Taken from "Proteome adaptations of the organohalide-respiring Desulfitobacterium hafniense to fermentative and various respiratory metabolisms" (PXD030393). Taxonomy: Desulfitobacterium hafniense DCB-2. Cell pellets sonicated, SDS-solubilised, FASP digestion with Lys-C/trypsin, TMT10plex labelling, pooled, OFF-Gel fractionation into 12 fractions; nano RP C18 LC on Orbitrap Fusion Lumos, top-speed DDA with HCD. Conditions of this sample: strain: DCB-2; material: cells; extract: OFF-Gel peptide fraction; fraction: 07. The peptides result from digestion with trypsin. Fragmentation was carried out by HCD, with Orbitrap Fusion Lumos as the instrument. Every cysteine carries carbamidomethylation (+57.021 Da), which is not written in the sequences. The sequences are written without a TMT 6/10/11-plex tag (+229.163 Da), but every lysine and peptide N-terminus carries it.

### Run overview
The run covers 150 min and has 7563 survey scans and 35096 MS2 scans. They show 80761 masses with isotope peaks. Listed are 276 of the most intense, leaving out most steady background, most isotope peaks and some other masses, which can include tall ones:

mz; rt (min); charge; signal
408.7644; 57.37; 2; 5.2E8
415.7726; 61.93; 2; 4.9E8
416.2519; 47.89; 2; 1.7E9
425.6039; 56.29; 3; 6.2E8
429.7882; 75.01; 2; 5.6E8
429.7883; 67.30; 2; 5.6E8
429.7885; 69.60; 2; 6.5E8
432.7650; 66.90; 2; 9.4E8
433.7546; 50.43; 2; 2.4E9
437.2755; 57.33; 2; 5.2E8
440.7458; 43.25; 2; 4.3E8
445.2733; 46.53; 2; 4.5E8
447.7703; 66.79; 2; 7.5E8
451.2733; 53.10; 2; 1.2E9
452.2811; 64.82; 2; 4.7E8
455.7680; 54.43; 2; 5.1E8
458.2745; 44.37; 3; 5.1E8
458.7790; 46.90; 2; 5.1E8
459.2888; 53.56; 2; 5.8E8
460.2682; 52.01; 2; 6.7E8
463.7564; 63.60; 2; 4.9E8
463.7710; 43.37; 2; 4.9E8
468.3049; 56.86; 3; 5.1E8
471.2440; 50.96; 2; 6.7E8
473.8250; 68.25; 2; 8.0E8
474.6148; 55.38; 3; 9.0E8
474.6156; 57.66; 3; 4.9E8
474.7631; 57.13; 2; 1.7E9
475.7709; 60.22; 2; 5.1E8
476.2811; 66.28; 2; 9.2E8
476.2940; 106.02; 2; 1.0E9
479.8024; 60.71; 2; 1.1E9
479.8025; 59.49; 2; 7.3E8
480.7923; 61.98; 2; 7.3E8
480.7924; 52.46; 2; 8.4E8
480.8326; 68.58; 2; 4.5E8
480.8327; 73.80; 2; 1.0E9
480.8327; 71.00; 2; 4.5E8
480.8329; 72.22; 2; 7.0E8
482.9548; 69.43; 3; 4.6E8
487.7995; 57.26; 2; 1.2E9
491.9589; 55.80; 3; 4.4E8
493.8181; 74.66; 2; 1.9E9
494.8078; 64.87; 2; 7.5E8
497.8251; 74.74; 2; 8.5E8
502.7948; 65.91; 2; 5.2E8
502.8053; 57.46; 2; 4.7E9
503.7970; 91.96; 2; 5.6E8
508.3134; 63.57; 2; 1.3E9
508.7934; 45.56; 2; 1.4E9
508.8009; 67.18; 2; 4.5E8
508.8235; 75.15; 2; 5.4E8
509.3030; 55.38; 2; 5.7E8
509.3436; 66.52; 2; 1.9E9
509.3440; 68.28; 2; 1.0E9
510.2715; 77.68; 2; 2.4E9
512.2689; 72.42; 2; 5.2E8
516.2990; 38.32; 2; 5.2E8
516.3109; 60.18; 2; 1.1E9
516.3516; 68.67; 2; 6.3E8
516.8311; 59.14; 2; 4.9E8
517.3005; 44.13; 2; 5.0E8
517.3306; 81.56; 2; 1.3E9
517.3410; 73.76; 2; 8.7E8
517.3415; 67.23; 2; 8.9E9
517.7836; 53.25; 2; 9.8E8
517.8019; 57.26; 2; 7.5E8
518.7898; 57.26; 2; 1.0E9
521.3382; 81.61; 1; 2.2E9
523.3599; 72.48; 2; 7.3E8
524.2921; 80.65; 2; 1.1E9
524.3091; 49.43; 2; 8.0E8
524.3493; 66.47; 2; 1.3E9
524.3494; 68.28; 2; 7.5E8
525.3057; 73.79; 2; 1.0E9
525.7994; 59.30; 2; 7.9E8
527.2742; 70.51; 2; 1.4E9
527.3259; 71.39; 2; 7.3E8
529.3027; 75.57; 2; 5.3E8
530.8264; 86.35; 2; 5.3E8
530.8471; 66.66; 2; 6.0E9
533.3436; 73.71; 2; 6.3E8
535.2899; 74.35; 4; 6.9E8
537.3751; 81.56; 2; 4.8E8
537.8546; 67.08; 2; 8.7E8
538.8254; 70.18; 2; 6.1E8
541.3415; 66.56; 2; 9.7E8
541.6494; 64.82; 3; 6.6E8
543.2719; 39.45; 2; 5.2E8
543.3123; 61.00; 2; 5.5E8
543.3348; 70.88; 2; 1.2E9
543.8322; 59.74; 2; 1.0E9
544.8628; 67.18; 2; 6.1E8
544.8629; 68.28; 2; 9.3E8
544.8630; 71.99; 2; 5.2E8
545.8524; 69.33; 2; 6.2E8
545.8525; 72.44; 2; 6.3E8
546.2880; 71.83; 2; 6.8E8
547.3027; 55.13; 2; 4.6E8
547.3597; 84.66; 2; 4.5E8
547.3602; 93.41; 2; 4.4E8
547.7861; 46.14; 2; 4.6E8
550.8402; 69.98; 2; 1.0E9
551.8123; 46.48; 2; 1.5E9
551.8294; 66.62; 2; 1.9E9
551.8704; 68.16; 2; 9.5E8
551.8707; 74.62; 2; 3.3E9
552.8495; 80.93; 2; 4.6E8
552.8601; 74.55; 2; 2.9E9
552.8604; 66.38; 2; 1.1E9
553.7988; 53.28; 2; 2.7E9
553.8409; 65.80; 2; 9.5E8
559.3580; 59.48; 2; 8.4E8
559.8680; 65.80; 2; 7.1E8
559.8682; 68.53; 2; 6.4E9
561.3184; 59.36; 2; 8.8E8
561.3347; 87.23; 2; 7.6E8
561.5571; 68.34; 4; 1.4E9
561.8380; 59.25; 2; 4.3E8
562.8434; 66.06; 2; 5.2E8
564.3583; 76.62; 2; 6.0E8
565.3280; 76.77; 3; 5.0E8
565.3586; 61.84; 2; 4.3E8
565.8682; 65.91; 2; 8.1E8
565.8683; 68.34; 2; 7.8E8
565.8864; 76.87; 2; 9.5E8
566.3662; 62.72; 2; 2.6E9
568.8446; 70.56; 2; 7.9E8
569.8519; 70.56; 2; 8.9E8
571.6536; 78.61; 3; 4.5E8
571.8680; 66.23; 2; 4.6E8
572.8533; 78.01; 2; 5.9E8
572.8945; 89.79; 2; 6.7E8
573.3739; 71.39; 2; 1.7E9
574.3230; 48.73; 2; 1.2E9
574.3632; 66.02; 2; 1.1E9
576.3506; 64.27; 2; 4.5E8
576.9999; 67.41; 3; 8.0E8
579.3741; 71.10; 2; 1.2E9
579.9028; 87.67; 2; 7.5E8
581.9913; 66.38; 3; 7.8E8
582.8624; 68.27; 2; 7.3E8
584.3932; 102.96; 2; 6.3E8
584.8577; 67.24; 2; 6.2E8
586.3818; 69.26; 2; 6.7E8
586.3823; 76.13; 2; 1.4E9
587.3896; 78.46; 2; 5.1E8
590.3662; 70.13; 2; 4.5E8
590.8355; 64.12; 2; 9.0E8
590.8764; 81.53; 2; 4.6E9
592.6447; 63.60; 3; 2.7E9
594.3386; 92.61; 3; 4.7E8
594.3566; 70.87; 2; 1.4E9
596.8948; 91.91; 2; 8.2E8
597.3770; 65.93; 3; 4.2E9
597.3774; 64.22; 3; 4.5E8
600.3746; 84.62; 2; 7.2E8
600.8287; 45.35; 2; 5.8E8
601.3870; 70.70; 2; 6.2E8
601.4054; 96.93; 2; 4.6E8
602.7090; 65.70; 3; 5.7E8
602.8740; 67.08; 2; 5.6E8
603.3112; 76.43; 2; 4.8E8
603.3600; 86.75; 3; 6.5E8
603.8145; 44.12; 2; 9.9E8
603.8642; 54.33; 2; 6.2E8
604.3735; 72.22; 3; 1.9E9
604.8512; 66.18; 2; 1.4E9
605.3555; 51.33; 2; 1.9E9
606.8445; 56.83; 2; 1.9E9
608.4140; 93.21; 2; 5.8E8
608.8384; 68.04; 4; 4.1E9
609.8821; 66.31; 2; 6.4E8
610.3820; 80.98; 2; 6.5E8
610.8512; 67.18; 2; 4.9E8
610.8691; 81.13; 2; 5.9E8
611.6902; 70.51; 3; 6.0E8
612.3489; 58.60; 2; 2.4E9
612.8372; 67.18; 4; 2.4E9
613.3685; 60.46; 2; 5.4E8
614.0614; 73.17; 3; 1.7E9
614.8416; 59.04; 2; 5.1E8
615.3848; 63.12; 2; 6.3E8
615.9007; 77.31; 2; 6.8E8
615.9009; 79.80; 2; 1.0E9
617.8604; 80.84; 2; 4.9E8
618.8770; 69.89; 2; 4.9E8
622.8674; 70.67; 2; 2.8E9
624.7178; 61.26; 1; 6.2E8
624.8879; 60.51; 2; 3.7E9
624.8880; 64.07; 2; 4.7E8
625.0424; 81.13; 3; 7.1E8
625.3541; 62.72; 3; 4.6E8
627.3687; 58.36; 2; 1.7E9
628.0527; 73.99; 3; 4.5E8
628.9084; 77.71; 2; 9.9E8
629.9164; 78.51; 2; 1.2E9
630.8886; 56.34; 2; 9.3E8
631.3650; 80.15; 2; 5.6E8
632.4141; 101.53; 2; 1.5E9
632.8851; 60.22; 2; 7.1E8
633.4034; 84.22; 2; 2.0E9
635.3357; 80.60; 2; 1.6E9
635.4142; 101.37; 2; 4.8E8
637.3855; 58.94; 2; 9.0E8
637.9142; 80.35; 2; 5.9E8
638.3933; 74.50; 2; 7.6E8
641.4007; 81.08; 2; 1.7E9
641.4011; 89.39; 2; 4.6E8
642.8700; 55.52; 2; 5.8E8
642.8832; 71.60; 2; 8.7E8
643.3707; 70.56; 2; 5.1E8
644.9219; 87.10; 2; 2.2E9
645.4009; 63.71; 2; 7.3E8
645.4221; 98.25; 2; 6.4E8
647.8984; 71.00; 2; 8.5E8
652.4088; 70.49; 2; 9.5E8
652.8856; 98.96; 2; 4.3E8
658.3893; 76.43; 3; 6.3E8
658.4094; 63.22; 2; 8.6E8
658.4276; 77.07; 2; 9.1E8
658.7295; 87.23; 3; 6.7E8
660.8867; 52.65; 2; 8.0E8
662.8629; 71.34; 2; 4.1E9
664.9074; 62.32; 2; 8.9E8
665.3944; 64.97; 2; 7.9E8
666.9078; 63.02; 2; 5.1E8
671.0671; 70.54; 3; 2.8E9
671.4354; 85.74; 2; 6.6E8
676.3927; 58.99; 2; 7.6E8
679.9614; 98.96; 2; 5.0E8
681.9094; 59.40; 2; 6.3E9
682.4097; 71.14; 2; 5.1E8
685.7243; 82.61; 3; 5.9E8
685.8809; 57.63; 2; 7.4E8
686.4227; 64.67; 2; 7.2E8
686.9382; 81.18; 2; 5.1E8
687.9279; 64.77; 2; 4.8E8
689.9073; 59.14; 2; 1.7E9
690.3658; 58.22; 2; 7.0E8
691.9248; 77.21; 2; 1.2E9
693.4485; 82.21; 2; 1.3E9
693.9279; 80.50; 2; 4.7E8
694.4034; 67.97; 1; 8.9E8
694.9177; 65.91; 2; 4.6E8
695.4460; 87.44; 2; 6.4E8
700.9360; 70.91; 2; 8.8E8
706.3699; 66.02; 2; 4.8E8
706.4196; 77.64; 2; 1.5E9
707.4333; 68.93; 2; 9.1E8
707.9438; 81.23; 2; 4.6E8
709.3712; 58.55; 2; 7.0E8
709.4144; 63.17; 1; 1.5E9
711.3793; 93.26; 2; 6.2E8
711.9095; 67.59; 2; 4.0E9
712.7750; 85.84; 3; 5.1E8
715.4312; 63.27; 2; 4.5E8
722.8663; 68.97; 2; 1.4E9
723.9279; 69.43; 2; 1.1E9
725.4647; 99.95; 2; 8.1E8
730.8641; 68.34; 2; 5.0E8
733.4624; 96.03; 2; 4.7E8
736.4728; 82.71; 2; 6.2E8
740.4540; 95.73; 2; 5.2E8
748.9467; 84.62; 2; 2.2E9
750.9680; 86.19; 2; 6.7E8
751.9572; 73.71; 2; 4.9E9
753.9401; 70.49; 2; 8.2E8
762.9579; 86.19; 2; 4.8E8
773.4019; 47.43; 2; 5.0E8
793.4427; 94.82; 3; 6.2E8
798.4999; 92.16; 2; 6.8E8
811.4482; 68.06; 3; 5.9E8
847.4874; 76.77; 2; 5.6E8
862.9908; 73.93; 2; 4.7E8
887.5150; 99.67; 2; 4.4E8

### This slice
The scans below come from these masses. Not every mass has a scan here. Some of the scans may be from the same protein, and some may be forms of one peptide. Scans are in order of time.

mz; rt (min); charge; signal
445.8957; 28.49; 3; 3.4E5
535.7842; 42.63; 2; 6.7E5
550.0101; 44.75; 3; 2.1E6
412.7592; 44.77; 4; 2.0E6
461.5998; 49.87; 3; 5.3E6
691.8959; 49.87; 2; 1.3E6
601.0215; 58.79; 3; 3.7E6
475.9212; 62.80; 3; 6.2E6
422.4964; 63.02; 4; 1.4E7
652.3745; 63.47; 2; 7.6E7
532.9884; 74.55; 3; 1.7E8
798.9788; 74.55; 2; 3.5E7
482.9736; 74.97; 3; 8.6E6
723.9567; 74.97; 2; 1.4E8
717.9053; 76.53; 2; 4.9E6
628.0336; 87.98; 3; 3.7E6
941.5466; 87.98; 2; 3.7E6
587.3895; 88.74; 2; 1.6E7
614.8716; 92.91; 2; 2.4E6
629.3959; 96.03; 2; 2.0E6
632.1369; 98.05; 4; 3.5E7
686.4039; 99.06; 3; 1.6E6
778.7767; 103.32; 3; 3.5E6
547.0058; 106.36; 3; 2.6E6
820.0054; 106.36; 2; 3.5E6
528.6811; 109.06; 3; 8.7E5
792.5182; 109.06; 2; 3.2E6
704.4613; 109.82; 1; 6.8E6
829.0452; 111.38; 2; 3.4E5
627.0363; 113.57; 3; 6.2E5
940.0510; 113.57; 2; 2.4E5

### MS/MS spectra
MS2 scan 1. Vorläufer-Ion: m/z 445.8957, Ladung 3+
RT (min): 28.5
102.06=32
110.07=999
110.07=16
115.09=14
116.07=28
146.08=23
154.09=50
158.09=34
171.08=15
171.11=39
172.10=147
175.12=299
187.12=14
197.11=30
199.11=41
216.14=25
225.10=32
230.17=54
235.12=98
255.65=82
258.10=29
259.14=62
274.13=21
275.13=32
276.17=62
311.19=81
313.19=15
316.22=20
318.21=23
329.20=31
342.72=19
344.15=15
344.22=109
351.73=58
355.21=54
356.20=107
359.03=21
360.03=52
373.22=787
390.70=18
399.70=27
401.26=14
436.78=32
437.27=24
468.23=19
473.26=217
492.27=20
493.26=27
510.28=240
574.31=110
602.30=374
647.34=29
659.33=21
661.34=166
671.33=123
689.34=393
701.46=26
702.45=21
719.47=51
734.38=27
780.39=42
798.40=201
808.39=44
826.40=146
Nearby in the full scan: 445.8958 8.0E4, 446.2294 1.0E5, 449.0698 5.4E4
Marked peaks:
  175.12 y1 +R
  276.17 y2 +T
  373.22 y3 +P
  187.12 y3(2+)
  510.28 y4 +H
  255.65 y4(2+)
  647.34 y5 +H
  734.38 y6 +S
  344.22 b1 +N
  473.26 b2 +E
  602.30 b3 +E
  689.34 b4 +S
  826.40 b5 +H
  158.09 y1-NH3
  259.14 y2-NH3
  355.21 y3-H2O
  356.20 y3-NH3
  492.27 y4-H2O
  493.26 y4-NH3
  671.33 b4-H2O
  808.39 b5-H2O
  316.22 a1
  574.31 a3
  661.34 a4
  798.40 a5
  171.11 int PT-CO
  197.11 int SH-CO
  199.11 int PT
  225.10 int SH
  235.12 int HP
  275.13 int HH
  102.06 imm. E
  110.07 imm. H
  230.17 cleaved tag
Candidates, best first: {"NEESHHPTR": "99%"}

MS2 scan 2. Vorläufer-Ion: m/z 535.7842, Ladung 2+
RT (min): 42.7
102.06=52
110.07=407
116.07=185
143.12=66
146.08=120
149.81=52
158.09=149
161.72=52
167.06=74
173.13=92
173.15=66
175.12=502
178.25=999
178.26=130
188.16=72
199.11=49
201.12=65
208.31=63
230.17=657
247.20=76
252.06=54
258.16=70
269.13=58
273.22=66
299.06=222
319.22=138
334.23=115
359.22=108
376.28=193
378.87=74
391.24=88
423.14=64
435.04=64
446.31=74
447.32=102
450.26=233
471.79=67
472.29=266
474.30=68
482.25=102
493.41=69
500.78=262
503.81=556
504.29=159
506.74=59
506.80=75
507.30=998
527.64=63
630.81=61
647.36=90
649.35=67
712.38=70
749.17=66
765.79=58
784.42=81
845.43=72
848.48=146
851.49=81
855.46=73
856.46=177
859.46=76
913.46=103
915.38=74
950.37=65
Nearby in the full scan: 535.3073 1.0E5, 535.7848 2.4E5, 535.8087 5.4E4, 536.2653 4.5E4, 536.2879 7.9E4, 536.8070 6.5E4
Marked peaks: no ion series assigned
Candidates, best first: none found

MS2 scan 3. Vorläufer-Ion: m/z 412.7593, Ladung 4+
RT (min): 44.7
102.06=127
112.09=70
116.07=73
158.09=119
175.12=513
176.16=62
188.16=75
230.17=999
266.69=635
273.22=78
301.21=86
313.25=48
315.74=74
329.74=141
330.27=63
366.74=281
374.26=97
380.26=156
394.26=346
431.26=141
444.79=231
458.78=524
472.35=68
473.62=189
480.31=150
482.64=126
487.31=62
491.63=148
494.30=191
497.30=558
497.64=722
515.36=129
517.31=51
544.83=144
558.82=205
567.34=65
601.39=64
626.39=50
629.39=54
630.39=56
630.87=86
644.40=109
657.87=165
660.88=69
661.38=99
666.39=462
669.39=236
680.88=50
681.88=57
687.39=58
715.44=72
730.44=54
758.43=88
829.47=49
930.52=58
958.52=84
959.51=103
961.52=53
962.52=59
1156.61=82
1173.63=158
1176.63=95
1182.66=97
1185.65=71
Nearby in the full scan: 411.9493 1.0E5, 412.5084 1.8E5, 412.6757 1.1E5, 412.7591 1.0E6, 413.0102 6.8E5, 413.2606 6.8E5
Marked peaks:
  175.12 y1 +R
  266.69 y2(2+) +K
  366.74 y4(2+) +AE
  431.26 y5(2+) +E
  301.21 b1 +A
  329.74 b2(2+) +K
  394.26 b3(2+) +E
  458.78 b4(2+) +E
  494.30 b5(2+) +A
  558.82 b6(2+) +E
  158.09 y1-NH3
  515.36 y2-NH3
  644.40 y3-NH3
  715.44 y4-NH3
  273.22 a1
  687.39 int KEEA
  102.06 imm. E
  112.09 imm. R-NH3
  230.17 cleaved tag
Candidates, best first: {"AKEEAEKR": "99%"}

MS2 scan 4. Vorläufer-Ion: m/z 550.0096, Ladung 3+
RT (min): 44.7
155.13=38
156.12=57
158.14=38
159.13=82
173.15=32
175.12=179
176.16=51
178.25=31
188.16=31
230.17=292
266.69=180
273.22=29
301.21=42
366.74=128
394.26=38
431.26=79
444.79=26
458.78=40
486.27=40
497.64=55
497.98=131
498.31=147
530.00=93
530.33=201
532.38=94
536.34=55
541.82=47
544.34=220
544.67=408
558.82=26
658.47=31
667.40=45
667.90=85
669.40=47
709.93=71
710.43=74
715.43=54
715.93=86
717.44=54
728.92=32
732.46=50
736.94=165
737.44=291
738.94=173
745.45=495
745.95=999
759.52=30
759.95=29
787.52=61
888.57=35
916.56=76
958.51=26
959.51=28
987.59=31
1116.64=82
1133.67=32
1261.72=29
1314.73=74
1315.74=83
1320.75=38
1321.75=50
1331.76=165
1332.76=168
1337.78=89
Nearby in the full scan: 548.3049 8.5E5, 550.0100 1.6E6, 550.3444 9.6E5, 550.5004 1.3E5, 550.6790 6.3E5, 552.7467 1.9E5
The same neutral mass as scan 3, at another charge and at about the same time. Shared peaks include that scan's b1, b3(2+), b4(2+), b6(2+), y1, y2(2+), y4(2+) and y5(2+).
Marked peaks:
  175.12 y1 +R
  532.38 y2 +K
  266.69 y2(2+)
  732.46 y4 +AE
  366.74 y4(2+)
  431.26 y5(2+) +E
  301.21 b1 +A
  658.47 b2 +K
  787.52 b3 +E
  394.26 b3(2+)
  916.56 b4 +E
  458.78 b4(2+)
  987.59 b5 +A
  1116.64 b6 +E
  558.82 b6(2+)
  715.43 y4-NH3
  273.22 a1
  759.52 a3
  888.57 a4
  544.34 precursor-NH3(3+)
  230.17 cleaved tag
  544.67 precursor-NH3(3+)+i
Candidates, best first: {"AKEEAEKR": "99%"}

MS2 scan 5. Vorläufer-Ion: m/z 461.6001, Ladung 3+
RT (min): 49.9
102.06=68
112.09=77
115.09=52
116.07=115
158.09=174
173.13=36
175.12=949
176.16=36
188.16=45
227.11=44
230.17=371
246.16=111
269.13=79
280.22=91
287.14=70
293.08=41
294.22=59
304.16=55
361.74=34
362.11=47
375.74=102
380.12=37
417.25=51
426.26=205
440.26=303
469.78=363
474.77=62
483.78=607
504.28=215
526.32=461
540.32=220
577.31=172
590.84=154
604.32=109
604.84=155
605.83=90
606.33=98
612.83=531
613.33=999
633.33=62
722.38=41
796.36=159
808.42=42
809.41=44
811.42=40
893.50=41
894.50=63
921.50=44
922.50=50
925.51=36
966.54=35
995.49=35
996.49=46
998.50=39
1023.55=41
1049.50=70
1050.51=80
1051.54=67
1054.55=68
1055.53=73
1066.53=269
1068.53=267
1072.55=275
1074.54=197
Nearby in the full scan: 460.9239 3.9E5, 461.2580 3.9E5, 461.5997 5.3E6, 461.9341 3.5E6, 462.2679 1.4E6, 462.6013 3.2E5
Marked peaks:
  175.12 y1 +R
  304.16 y2 +E
  417.25 y3 +L
  504.28 y4 +S
  633.33 y5 +E
  796.36 y6 +M[Dioxidation]
  294.22 b1(2+) +K
  375.74 b2(2+) +M[Dioxidation]
  440.26 b3(2+) +E
  966.54 b4 +S
  483.78 b4(2+)
  540.32 b5(2+) +L
  604.84 b6(2+) +E
  158.09 y1-NH3
  287.14 y2-NH3
  474.77 b4-H2O(2+)
  362.11 int M[Dioxidation]ES-H2O
  380.12 int M[Dioxidation]ES
  102.06 imm. E
  112.09 imm. R-NH3
  230.17 cleaved tag
Candidates, best first: {"KM[Dioxidation]ESLER": "90%"}

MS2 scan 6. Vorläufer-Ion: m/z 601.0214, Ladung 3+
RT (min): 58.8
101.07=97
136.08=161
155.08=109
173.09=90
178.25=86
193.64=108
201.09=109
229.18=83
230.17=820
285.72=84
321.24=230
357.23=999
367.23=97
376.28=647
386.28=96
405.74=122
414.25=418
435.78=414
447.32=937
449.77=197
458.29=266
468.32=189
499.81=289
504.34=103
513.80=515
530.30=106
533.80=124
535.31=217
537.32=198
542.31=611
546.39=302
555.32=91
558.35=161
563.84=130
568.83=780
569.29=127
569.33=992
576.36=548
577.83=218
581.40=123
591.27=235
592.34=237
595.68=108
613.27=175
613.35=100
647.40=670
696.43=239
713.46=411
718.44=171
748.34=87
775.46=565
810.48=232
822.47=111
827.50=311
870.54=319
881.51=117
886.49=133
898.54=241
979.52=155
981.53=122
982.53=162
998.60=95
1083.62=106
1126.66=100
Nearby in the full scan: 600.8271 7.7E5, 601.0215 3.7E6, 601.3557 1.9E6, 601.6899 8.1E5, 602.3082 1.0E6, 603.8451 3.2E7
Marked peaks:
  376.28 y1 +K
  447.32 y2 +A
  576.36 y3 +E
  647.40 y4 +A
  718.44 y5 +A
  775.46 y6 +G
  386.28 b1 +R
  193.64 b1(2+)
  713.46 b4 +VID
  357.23 b4(2+)
  827.50 b5 +N
  414.25 b5(2+)
  898.54 b6 +A
  449.77 b6(2+)
  513.80 b7(2+) +Q
  1083.62 b8 +G
  542.31 b8(2+)
  577.83 b9(2+) +A
  613.35 b10(2+) +A
  558.35 y3-H2O
  886.49 y7-NH3
  468.32 b2-NH3
  581.40 b3-NH3
  696.43 b4-NH3
  810.48 b5-NH3
  405.74 b5-NH3(2+)
  881.51 b6-NH3
  533.80 b8-NH3(2+)
  568.83 b9-H2O(2+)
  870.54 a6
  173.09 int AE-CO
  201.09 int AE
  101.07 imm. Q
  230.17 cleaved tag
  569.33 b9-H2O(2+)+i
Candidates, best first: {"RVIDNAQGAAEAK": "99%"}

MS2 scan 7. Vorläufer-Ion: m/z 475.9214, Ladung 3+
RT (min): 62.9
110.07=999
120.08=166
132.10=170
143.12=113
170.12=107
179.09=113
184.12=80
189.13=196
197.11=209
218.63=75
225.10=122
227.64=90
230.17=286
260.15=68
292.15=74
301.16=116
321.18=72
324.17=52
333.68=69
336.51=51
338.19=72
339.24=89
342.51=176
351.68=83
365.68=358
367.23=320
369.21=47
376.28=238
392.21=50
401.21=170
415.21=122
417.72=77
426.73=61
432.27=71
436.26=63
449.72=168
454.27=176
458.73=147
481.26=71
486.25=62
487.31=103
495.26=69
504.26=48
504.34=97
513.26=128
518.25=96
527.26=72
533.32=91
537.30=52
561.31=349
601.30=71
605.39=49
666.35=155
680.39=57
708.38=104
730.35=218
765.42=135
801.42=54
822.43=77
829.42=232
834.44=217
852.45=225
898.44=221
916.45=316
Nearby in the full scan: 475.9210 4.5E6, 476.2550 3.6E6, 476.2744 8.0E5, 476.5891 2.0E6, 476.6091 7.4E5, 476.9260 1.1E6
Marked peaks:
  132.10 y1 +L
  189.13 y2 +G
  367.23 b1 +H
  184.12 b1(2+)
  454.27 b2 +S
  227.64 b2(2+)
  601.30 b3 +M[Oxidation]
  301.16 b3(2+)
  730.35 b4 +E
  365.68 b4(2+)
  829.42 b5 +V
  415.21 b5(2+)
  916.45 b6 +S
  458.73 b6(2+)
  527.26 b7(2+) +H
  436.26 b2-H2O
  218.63 b2-H2O(2+)
  537.30 b3-CH4SO
  292.15 b3-H2O(2+)
  666.35 b4-CH4SO
  765.42 b5-CH4SO
  852.45 b6-CH4SO
  898.44 b6-H2O
  449.72 b6-H2O(2+)
  518.25 b7-H2O(2+)
  339.24 a1
  801.42 a5
  197.11 int SH-CO
  225.10 int SH
  324.17 int VSH
  338.19 int SHL
  110.07 imm. H
  230.17 cleaved tag
Candidates, best first: {"HSM[Oxidation]EVSHLAGL": "99%"}

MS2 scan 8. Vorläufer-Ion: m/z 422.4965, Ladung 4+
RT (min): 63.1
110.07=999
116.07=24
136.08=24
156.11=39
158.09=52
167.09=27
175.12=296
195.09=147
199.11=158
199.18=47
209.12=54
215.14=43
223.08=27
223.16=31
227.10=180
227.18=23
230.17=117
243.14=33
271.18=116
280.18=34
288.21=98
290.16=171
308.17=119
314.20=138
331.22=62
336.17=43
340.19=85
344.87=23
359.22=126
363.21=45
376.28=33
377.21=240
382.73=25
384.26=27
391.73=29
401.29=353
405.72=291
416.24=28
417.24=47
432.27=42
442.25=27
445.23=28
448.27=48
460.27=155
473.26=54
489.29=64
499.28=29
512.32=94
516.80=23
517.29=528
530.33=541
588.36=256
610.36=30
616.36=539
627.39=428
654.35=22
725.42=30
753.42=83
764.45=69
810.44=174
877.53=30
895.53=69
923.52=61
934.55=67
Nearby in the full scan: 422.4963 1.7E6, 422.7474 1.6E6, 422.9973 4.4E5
Marked peaks:
  175.12 y1 +R
  288.21 y2 +I
  401.29 y3 +I
  530.33 y4 +E
  627.39 y5 +P
  314.20 y5(2+)
  764.45 y6 +H
  382.73 y6(2+)
  877.53 y7 +L
  934.55 y8 +G
  359.22 b1 +E
  460.27 b2 +T
  517.29 b3 +G
  616.36 b4 +V
  753.42 b5 +H
  377.21 b5(2+)
  810.44 b6 +G
  405.72 b6(2+)
  923.52 b7 +L
  158.09 y1-NH3
  271.18 y2-NH3
  384.26 y3-NH3
  512.32 y4-H2O
  610.36 y5-NH3
  442.25 b2-H2O
  499.28 b3-H2O
  331.22 a1
  432.27 a2
  489.29 a3
  588.36 a4
  725.42 a5
  895.53 a7
  167.09 int HG-CO
  195.09 int HG
  199.11 int PE-CO
  199.18 int II-CO
  215.14 int EI-CO
  227.10 int PE
  227.18 int II
  243.14 int EI
  308.17 int HGL
  340.19 int PEI
  445.23 int HGLH
  110.07 imm. H
  230.17 cleaved tag
Candidates, best first: {"ETGVHGLHPEIIR": "99%"}

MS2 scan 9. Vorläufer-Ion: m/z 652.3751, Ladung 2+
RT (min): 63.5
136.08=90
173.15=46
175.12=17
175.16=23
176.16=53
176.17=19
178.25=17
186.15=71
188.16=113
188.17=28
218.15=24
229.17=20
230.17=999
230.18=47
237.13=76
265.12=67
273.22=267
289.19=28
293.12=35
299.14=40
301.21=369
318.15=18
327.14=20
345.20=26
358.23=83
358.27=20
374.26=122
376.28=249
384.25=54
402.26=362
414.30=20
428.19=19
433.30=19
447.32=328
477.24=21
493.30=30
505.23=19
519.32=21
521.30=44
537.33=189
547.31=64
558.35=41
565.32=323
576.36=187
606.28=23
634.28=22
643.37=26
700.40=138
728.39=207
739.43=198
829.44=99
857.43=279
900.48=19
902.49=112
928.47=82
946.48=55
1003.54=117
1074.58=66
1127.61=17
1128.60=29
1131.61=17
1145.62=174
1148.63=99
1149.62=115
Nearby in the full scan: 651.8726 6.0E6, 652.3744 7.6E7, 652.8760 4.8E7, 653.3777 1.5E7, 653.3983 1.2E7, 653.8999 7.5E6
Marked peaks:
  376.28 y1 +K
  447.32 y2 +A
  576.36 y3 +E
  739.43 y4 +Y
  902.49 y5 +Y
  1003.54 y6 +T
  301.21 b1 +A
  402.26 b2 +T
  565.32 b3 +Y
  728.39 b4 +Y
  857.43 b5 +E
  928.47 b6 +A
  358.27 y1-H2O
  558.35 y3-H2O
  384.25 b2-H2O
  547.31 b3-H2O
  273.22 a1
  374.26 a2
  537.33 a3
  700.40 a4
  829.44 a5
  900.48 a6
  643.37 precursor-H2O(2+)
  237.13 int TY-CO
  265.12 int TY
  293.12 int YE
  299.14 int YY-CO
  327.14 int YY
  428.19 int TYY
  136.08 imm. Y
  230.17 cleaved tag
Candidates, best first: {"ATYYEAK": "99%"}

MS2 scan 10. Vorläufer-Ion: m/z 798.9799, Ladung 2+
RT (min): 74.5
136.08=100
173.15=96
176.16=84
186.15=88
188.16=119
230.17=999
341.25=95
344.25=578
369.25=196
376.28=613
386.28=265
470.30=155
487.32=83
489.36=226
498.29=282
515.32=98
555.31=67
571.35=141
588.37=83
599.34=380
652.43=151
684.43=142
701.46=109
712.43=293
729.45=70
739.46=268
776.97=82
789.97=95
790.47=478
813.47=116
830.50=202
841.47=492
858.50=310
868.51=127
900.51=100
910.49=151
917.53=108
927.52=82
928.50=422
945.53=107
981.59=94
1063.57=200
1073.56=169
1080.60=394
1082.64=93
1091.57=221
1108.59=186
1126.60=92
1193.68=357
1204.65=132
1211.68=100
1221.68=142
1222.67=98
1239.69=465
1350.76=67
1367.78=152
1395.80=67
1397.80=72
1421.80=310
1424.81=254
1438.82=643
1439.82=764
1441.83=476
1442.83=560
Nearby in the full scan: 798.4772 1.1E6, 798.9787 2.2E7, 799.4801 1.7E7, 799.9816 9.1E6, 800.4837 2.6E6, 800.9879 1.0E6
Marked peaks:
  376.28 y1 +K
  489.36 y2 +I
  652.43 y3 +Y
  739.46 y4 +S
  868.51 y5 +E
  981.59 y6 +L
  1082.64 y7 +T
  1211.68 y8 +E
  386.28 b1 +R
  515.32 b2 +E
  729.45 b4 +TL
  858.50 b5 +E
  945.53 b6 +S
  1108.59 b7 +Y
  1221.68 b8 +I
  1193.68 y8-H2O
  498.29 b2-NH3
  599.34 b3-NH3
  712.43 b4-NH3
  841.47 b5-NH3
  927.52 b6-H2O
  928.50 b6-NH3
  1091.57 b7-NH3
  1204.65 b8-NH3
  487.32 a2
  588.37 a3
  701.46 a4
  830.50 a5
  917.53 a6
  1080.60 a7
  789.97 precursor-H2O(2+)
  790.47 precursor-NH3(2+)
  136.08 imm. Y
  230.17 cleaved tag
Candidates, best first: {"RETLESYIK": "99%"}

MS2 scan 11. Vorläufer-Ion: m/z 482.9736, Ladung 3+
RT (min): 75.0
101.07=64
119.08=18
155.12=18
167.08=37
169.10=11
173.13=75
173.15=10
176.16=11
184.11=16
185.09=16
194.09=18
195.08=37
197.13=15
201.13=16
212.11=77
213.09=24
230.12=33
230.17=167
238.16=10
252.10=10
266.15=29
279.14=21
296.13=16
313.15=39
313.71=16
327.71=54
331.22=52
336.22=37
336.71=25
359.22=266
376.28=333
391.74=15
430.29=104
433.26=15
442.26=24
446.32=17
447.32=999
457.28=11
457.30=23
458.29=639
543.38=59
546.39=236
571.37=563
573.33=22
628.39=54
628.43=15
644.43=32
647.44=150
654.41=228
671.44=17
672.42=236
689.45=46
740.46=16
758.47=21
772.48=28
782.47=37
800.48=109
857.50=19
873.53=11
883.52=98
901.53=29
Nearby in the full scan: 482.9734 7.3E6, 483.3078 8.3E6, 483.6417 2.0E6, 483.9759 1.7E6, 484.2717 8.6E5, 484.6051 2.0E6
Marked peaks:
  376.28 y1 +K
  447.32 y2 +A
  546.39 y3 +V
  647.44 y4 +T
  359.22 b1 +E
  458.29 b2 +V
  571.37 b3 +L
  672.42 b4 +T
  800.48 b5 +Q
  901.53 b6 +T
  758.47 y5-NH3
  654.41 b4-H2O
  782.47 b5-H2O
  883.52 b6-H2O
  331.22 a1
  430.29 a2
  543.38 a3
  644.43 a4
  772.48 a5
  873.53 a6
  173.13 int TV-CO
  201.13 int TV
  212.11 int TQ-H2O
  230.12 int TQ
  101.07 imm. Q
  230.17 cleaved tag
Candidates, best first: {"EVLTQTVAK": "99%"}

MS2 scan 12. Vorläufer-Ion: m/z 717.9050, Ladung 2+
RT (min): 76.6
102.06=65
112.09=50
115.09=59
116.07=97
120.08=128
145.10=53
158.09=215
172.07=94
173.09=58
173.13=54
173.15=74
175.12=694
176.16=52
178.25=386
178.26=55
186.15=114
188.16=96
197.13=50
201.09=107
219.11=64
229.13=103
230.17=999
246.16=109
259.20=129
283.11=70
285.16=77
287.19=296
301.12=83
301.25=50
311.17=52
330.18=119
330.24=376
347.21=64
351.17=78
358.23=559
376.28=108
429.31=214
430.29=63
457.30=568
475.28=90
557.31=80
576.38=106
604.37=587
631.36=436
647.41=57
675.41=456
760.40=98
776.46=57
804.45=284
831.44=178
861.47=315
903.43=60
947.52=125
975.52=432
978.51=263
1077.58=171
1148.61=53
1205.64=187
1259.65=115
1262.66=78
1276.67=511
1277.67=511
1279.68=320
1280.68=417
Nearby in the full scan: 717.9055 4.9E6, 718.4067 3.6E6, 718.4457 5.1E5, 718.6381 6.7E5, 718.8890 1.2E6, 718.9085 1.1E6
Marked peaks:
  175.12 y1 +R
  246.16 y2 +A
  347.21 y3 +T
  631.36 y6 +GNL
  760.40 y7 +E
  831.44 y8 +A
  978.51 y9 +F
  1077.58 y10 +V
  1148.61 y11 +A
  287.19 b1 +G
  358.23 b2 +A
  457.30 b3 +V
  604.37 b4 +F
  675.41 b5 +A
  804.45 b6 +E
  861.47 b7 +G
  975.52 b8 +N
  158.09 y1-NH3
  229.13 y2-NH3
  330.18 y3-NH3
  557.31 y5-NH3
  259.20 a1
  330.24 a2
  429.31 a3
  576.38 a4
  647.41 a5
  776.46 a6
  947.52 a8
  145.10 int TA-CO
  172.07 int GN
  173.09 int TA
  201.09 int AE
  219.11 int FA
  283.11 int EGN-H2O
  285.16 int GNL
  301.12 int EGN
  102.06 imm. E
  112.09 imm. R-NH3
  120.08 imm. F
  230.17 cleaved tag
Candidates, best first: {"GAVFAEGNLTAR": "99%"}

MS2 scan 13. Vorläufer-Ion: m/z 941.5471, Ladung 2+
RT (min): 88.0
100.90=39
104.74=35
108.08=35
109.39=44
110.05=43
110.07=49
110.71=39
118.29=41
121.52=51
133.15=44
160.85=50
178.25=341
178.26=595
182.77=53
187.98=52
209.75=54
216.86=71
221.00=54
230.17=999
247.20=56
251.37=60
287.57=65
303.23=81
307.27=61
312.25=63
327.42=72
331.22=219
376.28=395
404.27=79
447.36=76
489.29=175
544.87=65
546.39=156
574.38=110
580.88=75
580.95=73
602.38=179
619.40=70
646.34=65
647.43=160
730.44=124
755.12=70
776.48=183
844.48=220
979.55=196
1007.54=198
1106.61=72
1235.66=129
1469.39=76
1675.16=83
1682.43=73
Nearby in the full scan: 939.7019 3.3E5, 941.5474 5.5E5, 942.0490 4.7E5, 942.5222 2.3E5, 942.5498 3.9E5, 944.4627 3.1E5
Marked peaks:
  376.28 y1 +K
  546.39 y3 +GI
  647.43 y4 +T
  776.48 y5 +E
  331.22 b1 +T
  489.29 b3 +TG
  602.38 b4 +L
  730.44 b5 +Q
  844.48 b6 +N
  1007.54 b7 +Y
  1106.61 b8 +V
  1235.66 b9 +E
  303.23 a1
  404.27 a2
  574.38 a4
  979.55 a7
  230.17 cleaved tag
Candidates, best first: {"TTGLQNYVETGIK": "99%"}

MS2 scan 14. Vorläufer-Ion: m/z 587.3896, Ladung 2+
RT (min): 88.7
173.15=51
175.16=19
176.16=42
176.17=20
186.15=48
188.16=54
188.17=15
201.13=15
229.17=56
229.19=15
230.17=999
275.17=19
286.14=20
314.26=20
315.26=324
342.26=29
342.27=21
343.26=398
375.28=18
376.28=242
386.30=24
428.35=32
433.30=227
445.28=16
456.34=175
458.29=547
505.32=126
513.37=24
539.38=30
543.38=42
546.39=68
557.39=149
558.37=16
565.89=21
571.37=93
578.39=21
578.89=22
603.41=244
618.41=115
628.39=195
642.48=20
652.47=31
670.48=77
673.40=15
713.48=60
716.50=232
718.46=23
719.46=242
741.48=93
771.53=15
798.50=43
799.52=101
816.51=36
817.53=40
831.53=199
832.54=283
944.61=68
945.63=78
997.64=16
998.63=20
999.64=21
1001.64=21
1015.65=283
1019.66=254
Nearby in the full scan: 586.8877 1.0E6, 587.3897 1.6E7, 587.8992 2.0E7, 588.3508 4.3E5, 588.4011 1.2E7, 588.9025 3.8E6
Marked peaks:
  376.28 y1 +K
  433.30 y2 +G
  546.39 y3 +I
  603.41 y4 +G
  716.50 y5 +I
  831.53 y6 +D
  343.26 b1 +I
  458.29 b2 +D
  571.37 b3 +I
  628.39 b4 +G
  741.48 b5 +I
  798.50 b6 +G
  315.26 a1
  543.38 a3
  713.48 a5
  578.39 precursor-H2O(2+)
  286.14 int DIG
  230.17 cleaved tag
Candidates, best first: {"IDIGIGK": "85%", "LDLGIGK": "10%"}
The I/L forms fit the peaks equally well.

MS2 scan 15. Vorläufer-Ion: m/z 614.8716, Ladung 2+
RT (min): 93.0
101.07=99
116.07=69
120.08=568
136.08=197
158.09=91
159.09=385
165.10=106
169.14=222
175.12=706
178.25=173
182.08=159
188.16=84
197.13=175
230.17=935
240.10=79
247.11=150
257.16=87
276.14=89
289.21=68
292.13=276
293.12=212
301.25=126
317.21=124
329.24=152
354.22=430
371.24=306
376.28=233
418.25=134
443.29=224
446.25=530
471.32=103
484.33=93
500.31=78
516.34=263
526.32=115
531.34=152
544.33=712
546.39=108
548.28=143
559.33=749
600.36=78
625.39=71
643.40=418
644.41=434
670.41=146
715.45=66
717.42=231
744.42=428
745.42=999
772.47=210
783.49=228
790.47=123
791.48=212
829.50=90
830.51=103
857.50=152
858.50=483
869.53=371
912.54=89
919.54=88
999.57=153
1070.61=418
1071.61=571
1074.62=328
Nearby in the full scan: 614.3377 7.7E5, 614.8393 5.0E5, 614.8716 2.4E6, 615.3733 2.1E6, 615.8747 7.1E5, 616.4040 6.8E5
Marked peaks:
  175.12 y1 +R
  371.24 y3 +PV
  484.33 y4 +I
  670.41 y5 +W
  783.49 y6 +I
  912.54 y7 +E
  317.21 b1 +S
  446.25 b2 +E
  559.33 b3 +I
  745.42 b4 +W
  858.50 b5 +I
  158.09 y1-NH3
  257.16 y2-NH3
  354.22 y3-NH3
  289.21 a1
  418.25 a2
  531.34 a3
  717.42 a4
  830.51 a5
  159.09 imm. W
  230.17 cleaved tag
Candidates, best first: {"SEIWIPVR": "99%"}

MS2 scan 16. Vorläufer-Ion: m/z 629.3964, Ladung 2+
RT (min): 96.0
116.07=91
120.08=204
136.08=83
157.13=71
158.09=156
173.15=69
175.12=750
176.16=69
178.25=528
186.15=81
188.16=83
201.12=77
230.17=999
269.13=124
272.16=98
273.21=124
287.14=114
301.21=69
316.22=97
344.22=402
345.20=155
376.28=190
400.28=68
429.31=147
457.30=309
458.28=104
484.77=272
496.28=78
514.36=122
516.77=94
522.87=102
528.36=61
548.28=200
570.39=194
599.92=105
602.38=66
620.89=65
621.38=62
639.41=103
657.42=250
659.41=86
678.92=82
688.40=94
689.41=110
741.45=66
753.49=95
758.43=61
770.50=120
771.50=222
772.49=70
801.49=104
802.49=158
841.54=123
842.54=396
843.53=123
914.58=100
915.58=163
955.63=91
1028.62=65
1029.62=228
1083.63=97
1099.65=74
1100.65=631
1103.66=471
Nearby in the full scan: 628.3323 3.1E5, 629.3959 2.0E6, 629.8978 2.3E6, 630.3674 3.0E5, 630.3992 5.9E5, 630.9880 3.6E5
Marked peaks:
  175.12 y1 +R
  688.40 y6
  801.49 y7 +I
  344.22 b1 +N
  457.30 b2 +I
  570.39 b3 +I
  657.42 b4 +S
  770.50 b5 +L
  841.54 b6 +A
  158.09 y1-NH3
  287.14 y2-NH3
  639.41 b4-H2O
  316.22 a1
  429.31 a2
  272.16 int SLA
  230.17 cleaved tag
Candidates, best first: {"NIISLAIQ[Deamidated]R": "99%"}

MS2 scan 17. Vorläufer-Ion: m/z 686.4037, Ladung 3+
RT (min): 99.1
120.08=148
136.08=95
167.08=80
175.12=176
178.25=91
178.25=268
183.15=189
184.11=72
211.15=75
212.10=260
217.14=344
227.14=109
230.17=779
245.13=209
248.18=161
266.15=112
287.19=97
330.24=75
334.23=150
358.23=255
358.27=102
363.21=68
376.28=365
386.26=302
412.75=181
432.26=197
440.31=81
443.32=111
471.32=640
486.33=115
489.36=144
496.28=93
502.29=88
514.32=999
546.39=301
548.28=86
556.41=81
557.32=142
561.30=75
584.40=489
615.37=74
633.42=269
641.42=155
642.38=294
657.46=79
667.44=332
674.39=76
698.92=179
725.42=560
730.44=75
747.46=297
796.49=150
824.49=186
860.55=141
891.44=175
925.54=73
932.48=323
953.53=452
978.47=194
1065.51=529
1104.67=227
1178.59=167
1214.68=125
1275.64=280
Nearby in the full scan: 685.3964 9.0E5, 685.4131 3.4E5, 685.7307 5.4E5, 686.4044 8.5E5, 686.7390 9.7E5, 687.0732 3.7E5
Marked peaks:
  376.28 y1 +K
  489.36 y2 +L
  546.39 y3 +G
  633.42 y4 +S
  747.46 y5 +N
  860.55 y6 +L
  1104.67 y8 +PF
  287.19 b1 +G
  386.26 b2 +V
  514.32 b3 +Q
  725.42 b5 +PN
  824.49 b6 +V
  953.53 b7 +E
  730.44 y5-NH3
  358.27 a2
  486.33 a3
  796.49 a6
  925.54 a7
  120.08 imm. F
  230.17 cleaved tag
Candidates, best first: {"GVQPNVEPFLNSGLK": "99%"}
Probable co-eluting peptide: GALLTPPLSSGCLEGVTR, 3+, precursor 686.39. Ions: y1 175.12, b2 358.23, y4 432.26, b3 471.32, y5 561.30, b4 584.40, y6 674.39, y8 891.44, y9 978.47, y10 1065.51, y11 1178.59, y12 1275.64

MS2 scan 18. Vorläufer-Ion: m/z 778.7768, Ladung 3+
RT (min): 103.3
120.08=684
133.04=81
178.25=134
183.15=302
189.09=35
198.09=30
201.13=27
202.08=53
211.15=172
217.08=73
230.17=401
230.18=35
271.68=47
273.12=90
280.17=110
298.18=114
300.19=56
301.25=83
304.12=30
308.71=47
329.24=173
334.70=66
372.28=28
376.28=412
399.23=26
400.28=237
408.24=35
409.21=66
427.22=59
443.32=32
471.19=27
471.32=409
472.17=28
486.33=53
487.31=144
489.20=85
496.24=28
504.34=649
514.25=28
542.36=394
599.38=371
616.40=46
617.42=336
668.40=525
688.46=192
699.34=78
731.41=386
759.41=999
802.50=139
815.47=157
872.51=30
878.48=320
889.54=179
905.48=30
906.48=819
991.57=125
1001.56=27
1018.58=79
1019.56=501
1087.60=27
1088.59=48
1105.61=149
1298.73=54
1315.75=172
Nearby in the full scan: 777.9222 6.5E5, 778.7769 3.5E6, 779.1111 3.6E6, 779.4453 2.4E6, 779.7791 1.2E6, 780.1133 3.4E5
Marked peaks:
  376.28 y1 +K
  504.34 y2 +Q
  617.42 y3 +I
  688.46 y4 +A
  802.50 y5 +N
  889.54 y6 +S
  1018.58 y7 +E
  1105.61 y8 +S
  1315.75 y10 +PL
  329.24 b1 +V
  400.28 b2 +A
  471.32 b3 +A
  542.36 b4 +A
  599.38 b5 +G
  759.41 b6 +C
  906.48 b7 +F
  1019.56 b8 +L
  486.33 y2-H2O
  487.31 y2-NH3
  872.51 y6-NH3
  1087.60 y8-H2O
  1088.59 y8-NH3
  1001.56 b8-H2O
  1298.73 b11-H2O
  301.25 a1
  372.28 a2
  443.32 a3
  731.41 a6
  878.48 a7
  991.57 a8
  183.15 int LP-CO
  189.09 int SE-CO
  201.13 int LS
  202.08 int SN
  211.15 int LP
  217.08 int SE
  273.12 int SNA
  280.17 int PLS-H2O
  298.18 int PLS
  304.12 int SES
  427.22 int PLSE
  514.25 int PLSES
  120.08 imm. F
  133.04 imm. C(cam)
  230.17 cleaved tag
Candidates, best first: {"VAAAGCFLPLSESNAIQK": "99%"}

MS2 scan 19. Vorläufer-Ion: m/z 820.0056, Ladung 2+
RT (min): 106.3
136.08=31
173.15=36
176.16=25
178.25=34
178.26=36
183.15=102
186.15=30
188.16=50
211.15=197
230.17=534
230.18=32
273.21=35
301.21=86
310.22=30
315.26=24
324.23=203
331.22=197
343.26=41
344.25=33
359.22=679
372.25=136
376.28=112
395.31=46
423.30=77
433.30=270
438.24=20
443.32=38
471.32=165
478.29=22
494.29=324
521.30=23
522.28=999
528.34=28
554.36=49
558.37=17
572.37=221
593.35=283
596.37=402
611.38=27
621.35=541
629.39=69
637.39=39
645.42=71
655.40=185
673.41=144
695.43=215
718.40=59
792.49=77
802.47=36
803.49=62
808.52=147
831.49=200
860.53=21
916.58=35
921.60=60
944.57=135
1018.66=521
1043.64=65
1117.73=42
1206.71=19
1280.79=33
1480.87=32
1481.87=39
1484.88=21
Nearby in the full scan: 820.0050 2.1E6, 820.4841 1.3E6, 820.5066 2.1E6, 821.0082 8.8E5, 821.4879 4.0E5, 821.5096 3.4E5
Marked peaks:
  376.28 y1 +K
  433.30 y2 +G
  596.37 y3 +Y
  695.43 y4 +V
  808.52 y5 +L
  921.60 y6 +L
  1018.66 y7 +P
  1117.73 y8 +V
  1280.79 y9 +Y
  359.22 b1 +E
  522.28 b2 +Y
  621.35 b3 +V
  718.40 b4 +P
  831.49 b5 +L
  944.57 b6 +L
  1043.64 b7 +V
  1206.71 b8 +Y
  331.22 a1
  494.29 a2
  593.35 a3
  803.49 a5
  916.58 a6
  183.15 int PL-CO
  211.15 int PL
  310.22 int VPL
  324.23 int PLL
  423.30 int VPLL
  136.08 imm. Y
  230.17 cleaved tag
Candidates, best first: {"EYVPLLVYGK": "99%"}

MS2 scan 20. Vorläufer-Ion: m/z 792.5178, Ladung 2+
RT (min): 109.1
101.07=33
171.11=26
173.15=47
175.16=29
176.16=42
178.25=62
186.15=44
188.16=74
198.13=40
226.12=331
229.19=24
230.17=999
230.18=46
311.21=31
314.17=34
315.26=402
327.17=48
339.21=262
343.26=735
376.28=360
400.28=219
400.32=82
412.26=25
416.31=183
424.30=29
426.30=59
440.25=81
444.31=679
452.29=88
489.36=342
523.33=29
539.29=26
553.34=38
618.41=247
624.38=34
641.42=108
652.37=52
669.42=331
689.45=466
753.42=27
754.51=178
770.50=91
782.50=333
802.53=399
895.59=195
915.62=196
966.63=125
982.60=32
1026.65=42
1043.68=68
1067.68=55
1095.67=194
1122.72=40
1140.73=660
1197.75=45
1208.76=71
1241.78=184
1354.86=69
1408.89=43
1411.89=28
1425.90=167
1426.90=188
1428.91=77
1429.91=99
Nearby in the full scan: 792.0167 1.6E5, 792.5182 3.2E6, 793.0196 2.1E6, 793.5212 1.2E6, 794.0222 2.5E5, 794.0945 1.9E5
Marked peaks:
  376.28 y1 +K
  489.36 y2 +L
  618.41 y3 +E
  689.45 y4 +A
  802.53 y5 +I
  915.62 y6 +I
  1043.68 y7 +Q
  1140.73 y8 +P
  1241.78 y9 +T
  343.26 b1 +L
  444.31 b2 +T
  669.42 b4 +PQ
  782.50 b5 +I
  895.59 b6 +I
  966.63 b7 +A
  1095.67 b8 +E
  1208.76 b9 +L
  1026.65 y7-NH3
  1122.72 y8-H2O
  426.30 b2-H2O
  315.26 a1
  416.31 a2
  641.42 a4
  754.51 a5
  1067.68 a8
  198.13 int PQ-CO
  226.12 int PQ
  314.17 int IAE
  327.17 int TPQ
  339.21 int PQI
  440.25 int TPQI
  452.29 int PQII
  523.33 int PQIIA
  652.37 int PQIIAE
  101.07 imm. Q
  230.17 cleaved tag
Candidates, best first: {"LTPQIIAELK": "99%"}

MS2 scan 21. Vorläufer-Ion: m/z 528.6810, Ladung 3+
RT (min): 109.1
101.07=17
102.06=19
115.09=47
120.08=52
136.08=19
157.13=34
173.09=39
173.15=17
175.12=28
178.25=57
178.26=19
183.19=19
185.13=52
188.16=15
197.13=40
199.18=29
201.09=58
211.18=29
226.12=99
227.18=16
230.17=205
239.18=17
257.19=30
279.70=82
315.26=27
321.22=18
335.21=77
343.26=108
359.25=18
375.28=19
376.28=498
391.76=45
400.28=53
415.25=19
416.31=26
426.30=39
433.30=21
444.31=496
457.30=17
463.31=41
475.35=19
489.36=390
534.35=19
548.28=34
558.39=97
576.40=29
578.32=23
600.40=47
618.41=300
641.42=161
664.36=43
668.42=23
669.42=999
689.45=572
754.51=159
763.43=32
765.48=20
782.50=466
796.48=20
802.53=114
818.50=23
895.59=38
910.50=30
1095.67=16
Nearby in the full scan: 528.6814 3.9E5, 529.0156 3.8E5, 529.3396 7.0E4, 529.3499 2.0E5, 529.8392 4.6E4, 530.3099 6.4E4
The same neutral mass as scan 20, at another charge and at about the same time. Recurring here: scan 20's b5, b6, b8, y1, y2, y3, y4 and y5.
Marked peaks:
  376.28 y1 +K
  489.36 y2 +L
  618.41 y3 +E
  689.45 y4 +A
  802.53 y5 +I
  343.26 b1 +L
  444.31 b2 +T
  669.42 b4 +PQ
  782.50 b5 +I
  895.59 b6 +I
  1095.67 b8 +AE
  359.25 y1-NH3
  600.40 y3-H2O
  426.30 b2-H2O
  765.48 b5-NH3
  315.26 a1
  416.31 a2
  641.42 a4
  754.51 a5
  157.13 int IA-CO
  173.09 int AE-CO
  185.13 int IA
  199.18 int II-CO
  201.09 int AE
  226.12 int PQ
  227.18 int II
  101.07 imm. Q
  102.06 imm. E
  230.17 cleaved tag
Candidates, best first: {"LTPQIIAELK": "99%"}

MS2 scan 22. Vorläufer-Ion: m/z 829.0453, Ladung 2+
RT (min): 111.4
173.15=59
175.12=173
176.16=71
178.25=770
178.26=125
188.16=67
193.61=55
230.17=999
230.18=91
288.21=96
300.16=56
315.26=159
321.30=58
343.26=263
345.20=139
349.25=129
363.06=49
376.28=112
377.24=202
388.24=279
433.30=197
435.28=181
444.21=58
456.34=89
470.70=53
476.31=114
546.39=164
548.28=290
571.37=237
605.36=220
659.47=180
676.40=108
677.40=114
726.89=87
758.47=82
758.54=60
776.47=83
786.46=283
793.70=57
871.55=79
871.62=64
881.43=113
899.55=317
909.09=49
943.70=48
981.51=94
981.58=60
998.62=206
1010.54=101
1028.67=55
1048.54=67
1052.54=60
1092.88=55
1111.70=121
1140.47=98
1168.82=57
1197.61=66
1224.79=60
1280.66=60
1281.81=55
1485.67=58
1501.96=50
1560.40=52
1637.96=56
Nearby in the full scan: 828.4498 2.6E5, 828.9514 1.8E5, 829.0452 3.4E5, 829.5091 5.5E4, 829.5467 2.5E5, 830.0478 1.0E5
Marked peaks:
  376.28 y1 +K
  433.30 y2 +G
  546.39 y3 +I
  659.47 y4 +I
  758.54 y5 +V
  871.62 y6 +L
  343.26 b1 +I
  456.34 b2 +I
  571.37 b3 +D
  786.46 b5 +TN
  899.55 b6 +L
  998.62 b7 +V
  1111.70 b8 +I
  1224.79 b9 +I
  1281.81 b10 +G
  981.58 b7-NH3
  315.26 a1
  758.47 a5
  871.55 a6
  444.21 int IDTN
  230.17 cleaved tag
Candidates, best first: {"IIDTNLVIIGK": "99%"}

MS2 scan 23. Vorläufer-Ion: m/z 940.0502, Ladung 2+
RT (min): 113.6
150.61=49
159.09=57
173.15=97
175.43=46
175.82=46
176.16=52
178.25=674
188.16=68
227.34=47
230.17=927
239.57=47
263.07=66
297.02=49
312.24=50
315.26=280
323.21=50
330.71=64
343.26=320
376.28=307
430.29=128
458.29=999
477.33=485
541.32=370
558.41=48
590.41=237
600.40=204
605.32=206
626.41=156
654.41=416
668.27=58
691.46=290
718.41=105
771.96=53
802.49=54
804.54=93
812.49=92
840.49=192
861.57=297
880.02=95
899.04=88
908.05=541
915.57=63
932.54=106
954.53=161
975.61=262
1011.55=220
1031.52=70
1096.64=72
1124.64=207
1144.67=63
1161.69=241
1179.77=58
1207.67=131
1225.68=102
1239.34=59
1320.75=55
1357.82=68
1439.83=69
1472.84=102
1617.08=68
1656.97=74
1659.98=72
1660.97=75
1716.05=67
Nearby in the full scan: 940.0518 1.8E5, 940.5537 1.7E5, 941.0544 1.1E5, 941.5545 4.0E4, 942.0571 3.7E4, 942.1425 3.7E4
Marked peaks:
  376.28 y1 +K
  477.33 y2 +T
  590.41 y3 +I
  691.46 y4 +T
  804.54 y5 +L
  861.57 y6 +G
  975.61 y7 +N
  1161.69 y8 +W
  343.26 b1 +I
  458.29 b2 +D
  605.32 b3 +M[Oxidation]
  718.41 b4 +I
  1144.67 y8-NH3
  1357.82 y10-CH4SO
  1472.84 y11-CH4SO
  541.32 b3-CH4SO
  654.41 b4-CH4SO
  840.49 b5-CH4SO
  954.53 b6-CH4SO
  1011.55 b7-CH4SO
  1124.64 b8-CH4SO
  1225.68 b9-CH4SO
  1439.83 b11-CH4SO
  315.26 a1
  430.29 a2
  908.05 precursor-CH4SO(2+)
  159.09 imm. W
  230.17 cleaved tag
Candidates, best first: {"IDM[Oxidation]IWNGLTITK": "99%"}

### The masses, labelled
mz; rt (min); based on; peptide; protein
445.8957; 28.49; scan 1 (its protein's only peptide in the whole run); NEESHHPTR; Polar amino acid ABC transporter, inner membrane subunit (B8FRQ1) (rests on one peptide)
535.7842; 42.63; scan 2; no label; -
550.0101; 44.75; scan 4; AKEEAEKR; rny
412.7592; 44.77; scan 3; AKEEAEKR; rny
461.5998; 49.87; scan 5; KM[Dioxidation]ESLER; rny
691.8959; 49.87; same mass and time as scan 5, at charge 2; KM[Dioxidation]ESLER; rny
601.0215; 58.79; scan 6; RVIDNAQGAAEAK; rny
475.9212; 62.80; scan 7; HSM[Oxidation]EVSHLAGL; rny
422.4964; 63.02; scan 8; ETGVHGLHPEIIR; rny
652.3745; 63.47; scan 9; ATYYEAK; Alkylhydroperoxidase like protein, AhpD family (B8FS90)
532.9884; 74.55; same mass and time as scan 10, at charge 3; RETLESYIK; rny
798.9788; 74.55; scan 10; RETLESYIK; rny
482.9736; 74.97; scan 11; EVLTQTVAK; rny
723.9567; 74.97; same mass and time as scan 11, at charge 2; EVLTQTVAK; rny
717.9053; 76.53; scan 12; GAVFAEGNLTAR; Alkylhydroperoxidase like protein, AhpD family (B8FS90)
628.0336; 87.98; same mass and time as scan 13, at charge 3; TTGLQNYVETGIK; dacA
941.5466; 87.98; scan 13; TTGLQNYVETGIK; dacA
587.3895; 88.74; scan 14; IDIGIGK; Glycolate oxidase iron-sulfur subunit (B8FWM0)
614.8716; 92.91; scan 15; SEIWIPVR; Transcriptional regulator, AraC family (B8FSN2)
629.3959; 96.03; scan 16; NIISLAIQ[Deamidated]R; rny
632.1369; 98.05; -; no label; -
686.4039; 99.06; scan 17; GVQPNVEPFLNSGLK; FAD-dependent pyridine nucleotide-disulphide oxidoreductase (B8FX60)
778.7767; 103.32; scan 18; VAAAGCFLPLSESNAIQK; dacA
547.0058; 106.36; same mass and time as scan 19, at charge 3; EYVPLLVYGK; deoB
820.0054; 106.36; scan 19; EYVPLLVYGK; deoB
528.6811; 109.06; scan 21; LTPQIIAELK; Transcriptional regulator, AraC family (B8FSN2)
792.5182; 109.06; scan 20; LTPQIIAELK; Transcriptional regulator, AraC family (B8FSN2)
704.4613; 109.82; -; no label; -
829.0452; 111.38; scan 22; IIDTNLVIIGK; FAD-dependent pyridine nucleotide-disulphide oxidoreductase (B8FX60)
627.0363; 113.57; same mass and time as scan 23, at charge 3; IDM[Oxidation]IWNGLTITK; Extracellular solute-binding protein family 3 (B8FWQ3)
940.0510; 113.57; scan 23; IDM[Oxidation]IWNGLTITK; Extracellular solute-binding protein family 3 (B8FWQ3)

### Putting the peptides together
- Scans 3, 4, 5, 6, 7, 8, 10, 11 and 16: 8 peptides of Ribonuclease Y (rny, Q24W62). These scans cover residues 53-65, 112-118, 135-143, 186-193, 196-204, 313-325, 343-353 and 439-447 of its 524 residues.
- Scans 9 and 12: 2 peptides of Alkylhydroperoxidase like protein, AhpD family (Dhaf_3862, B8FS90). These scans cover residues 2-8 and 32-43 of its 110 residues.
- Scans 13 and 18: 2 peptides of Diadenylate cyclase (dacA, B8FX09). These scans cover residues 140-152 and 184-201 of its 271 residues.
- Scans 15, 20 and 21: 2 peptides of Transcriptional regulator, AraC family (Dhaf_2210, B8FSN2). These scans cover residues 165-174 and 280-287 of its 291 residues.
- Scans 17 and 22: 2 peptides of FAD-dependent pyridine nucleotide-disulphide oxidoreductase (Dhaf_0883, B8FX60). These scans cover residues 225-250 of its 422 residues.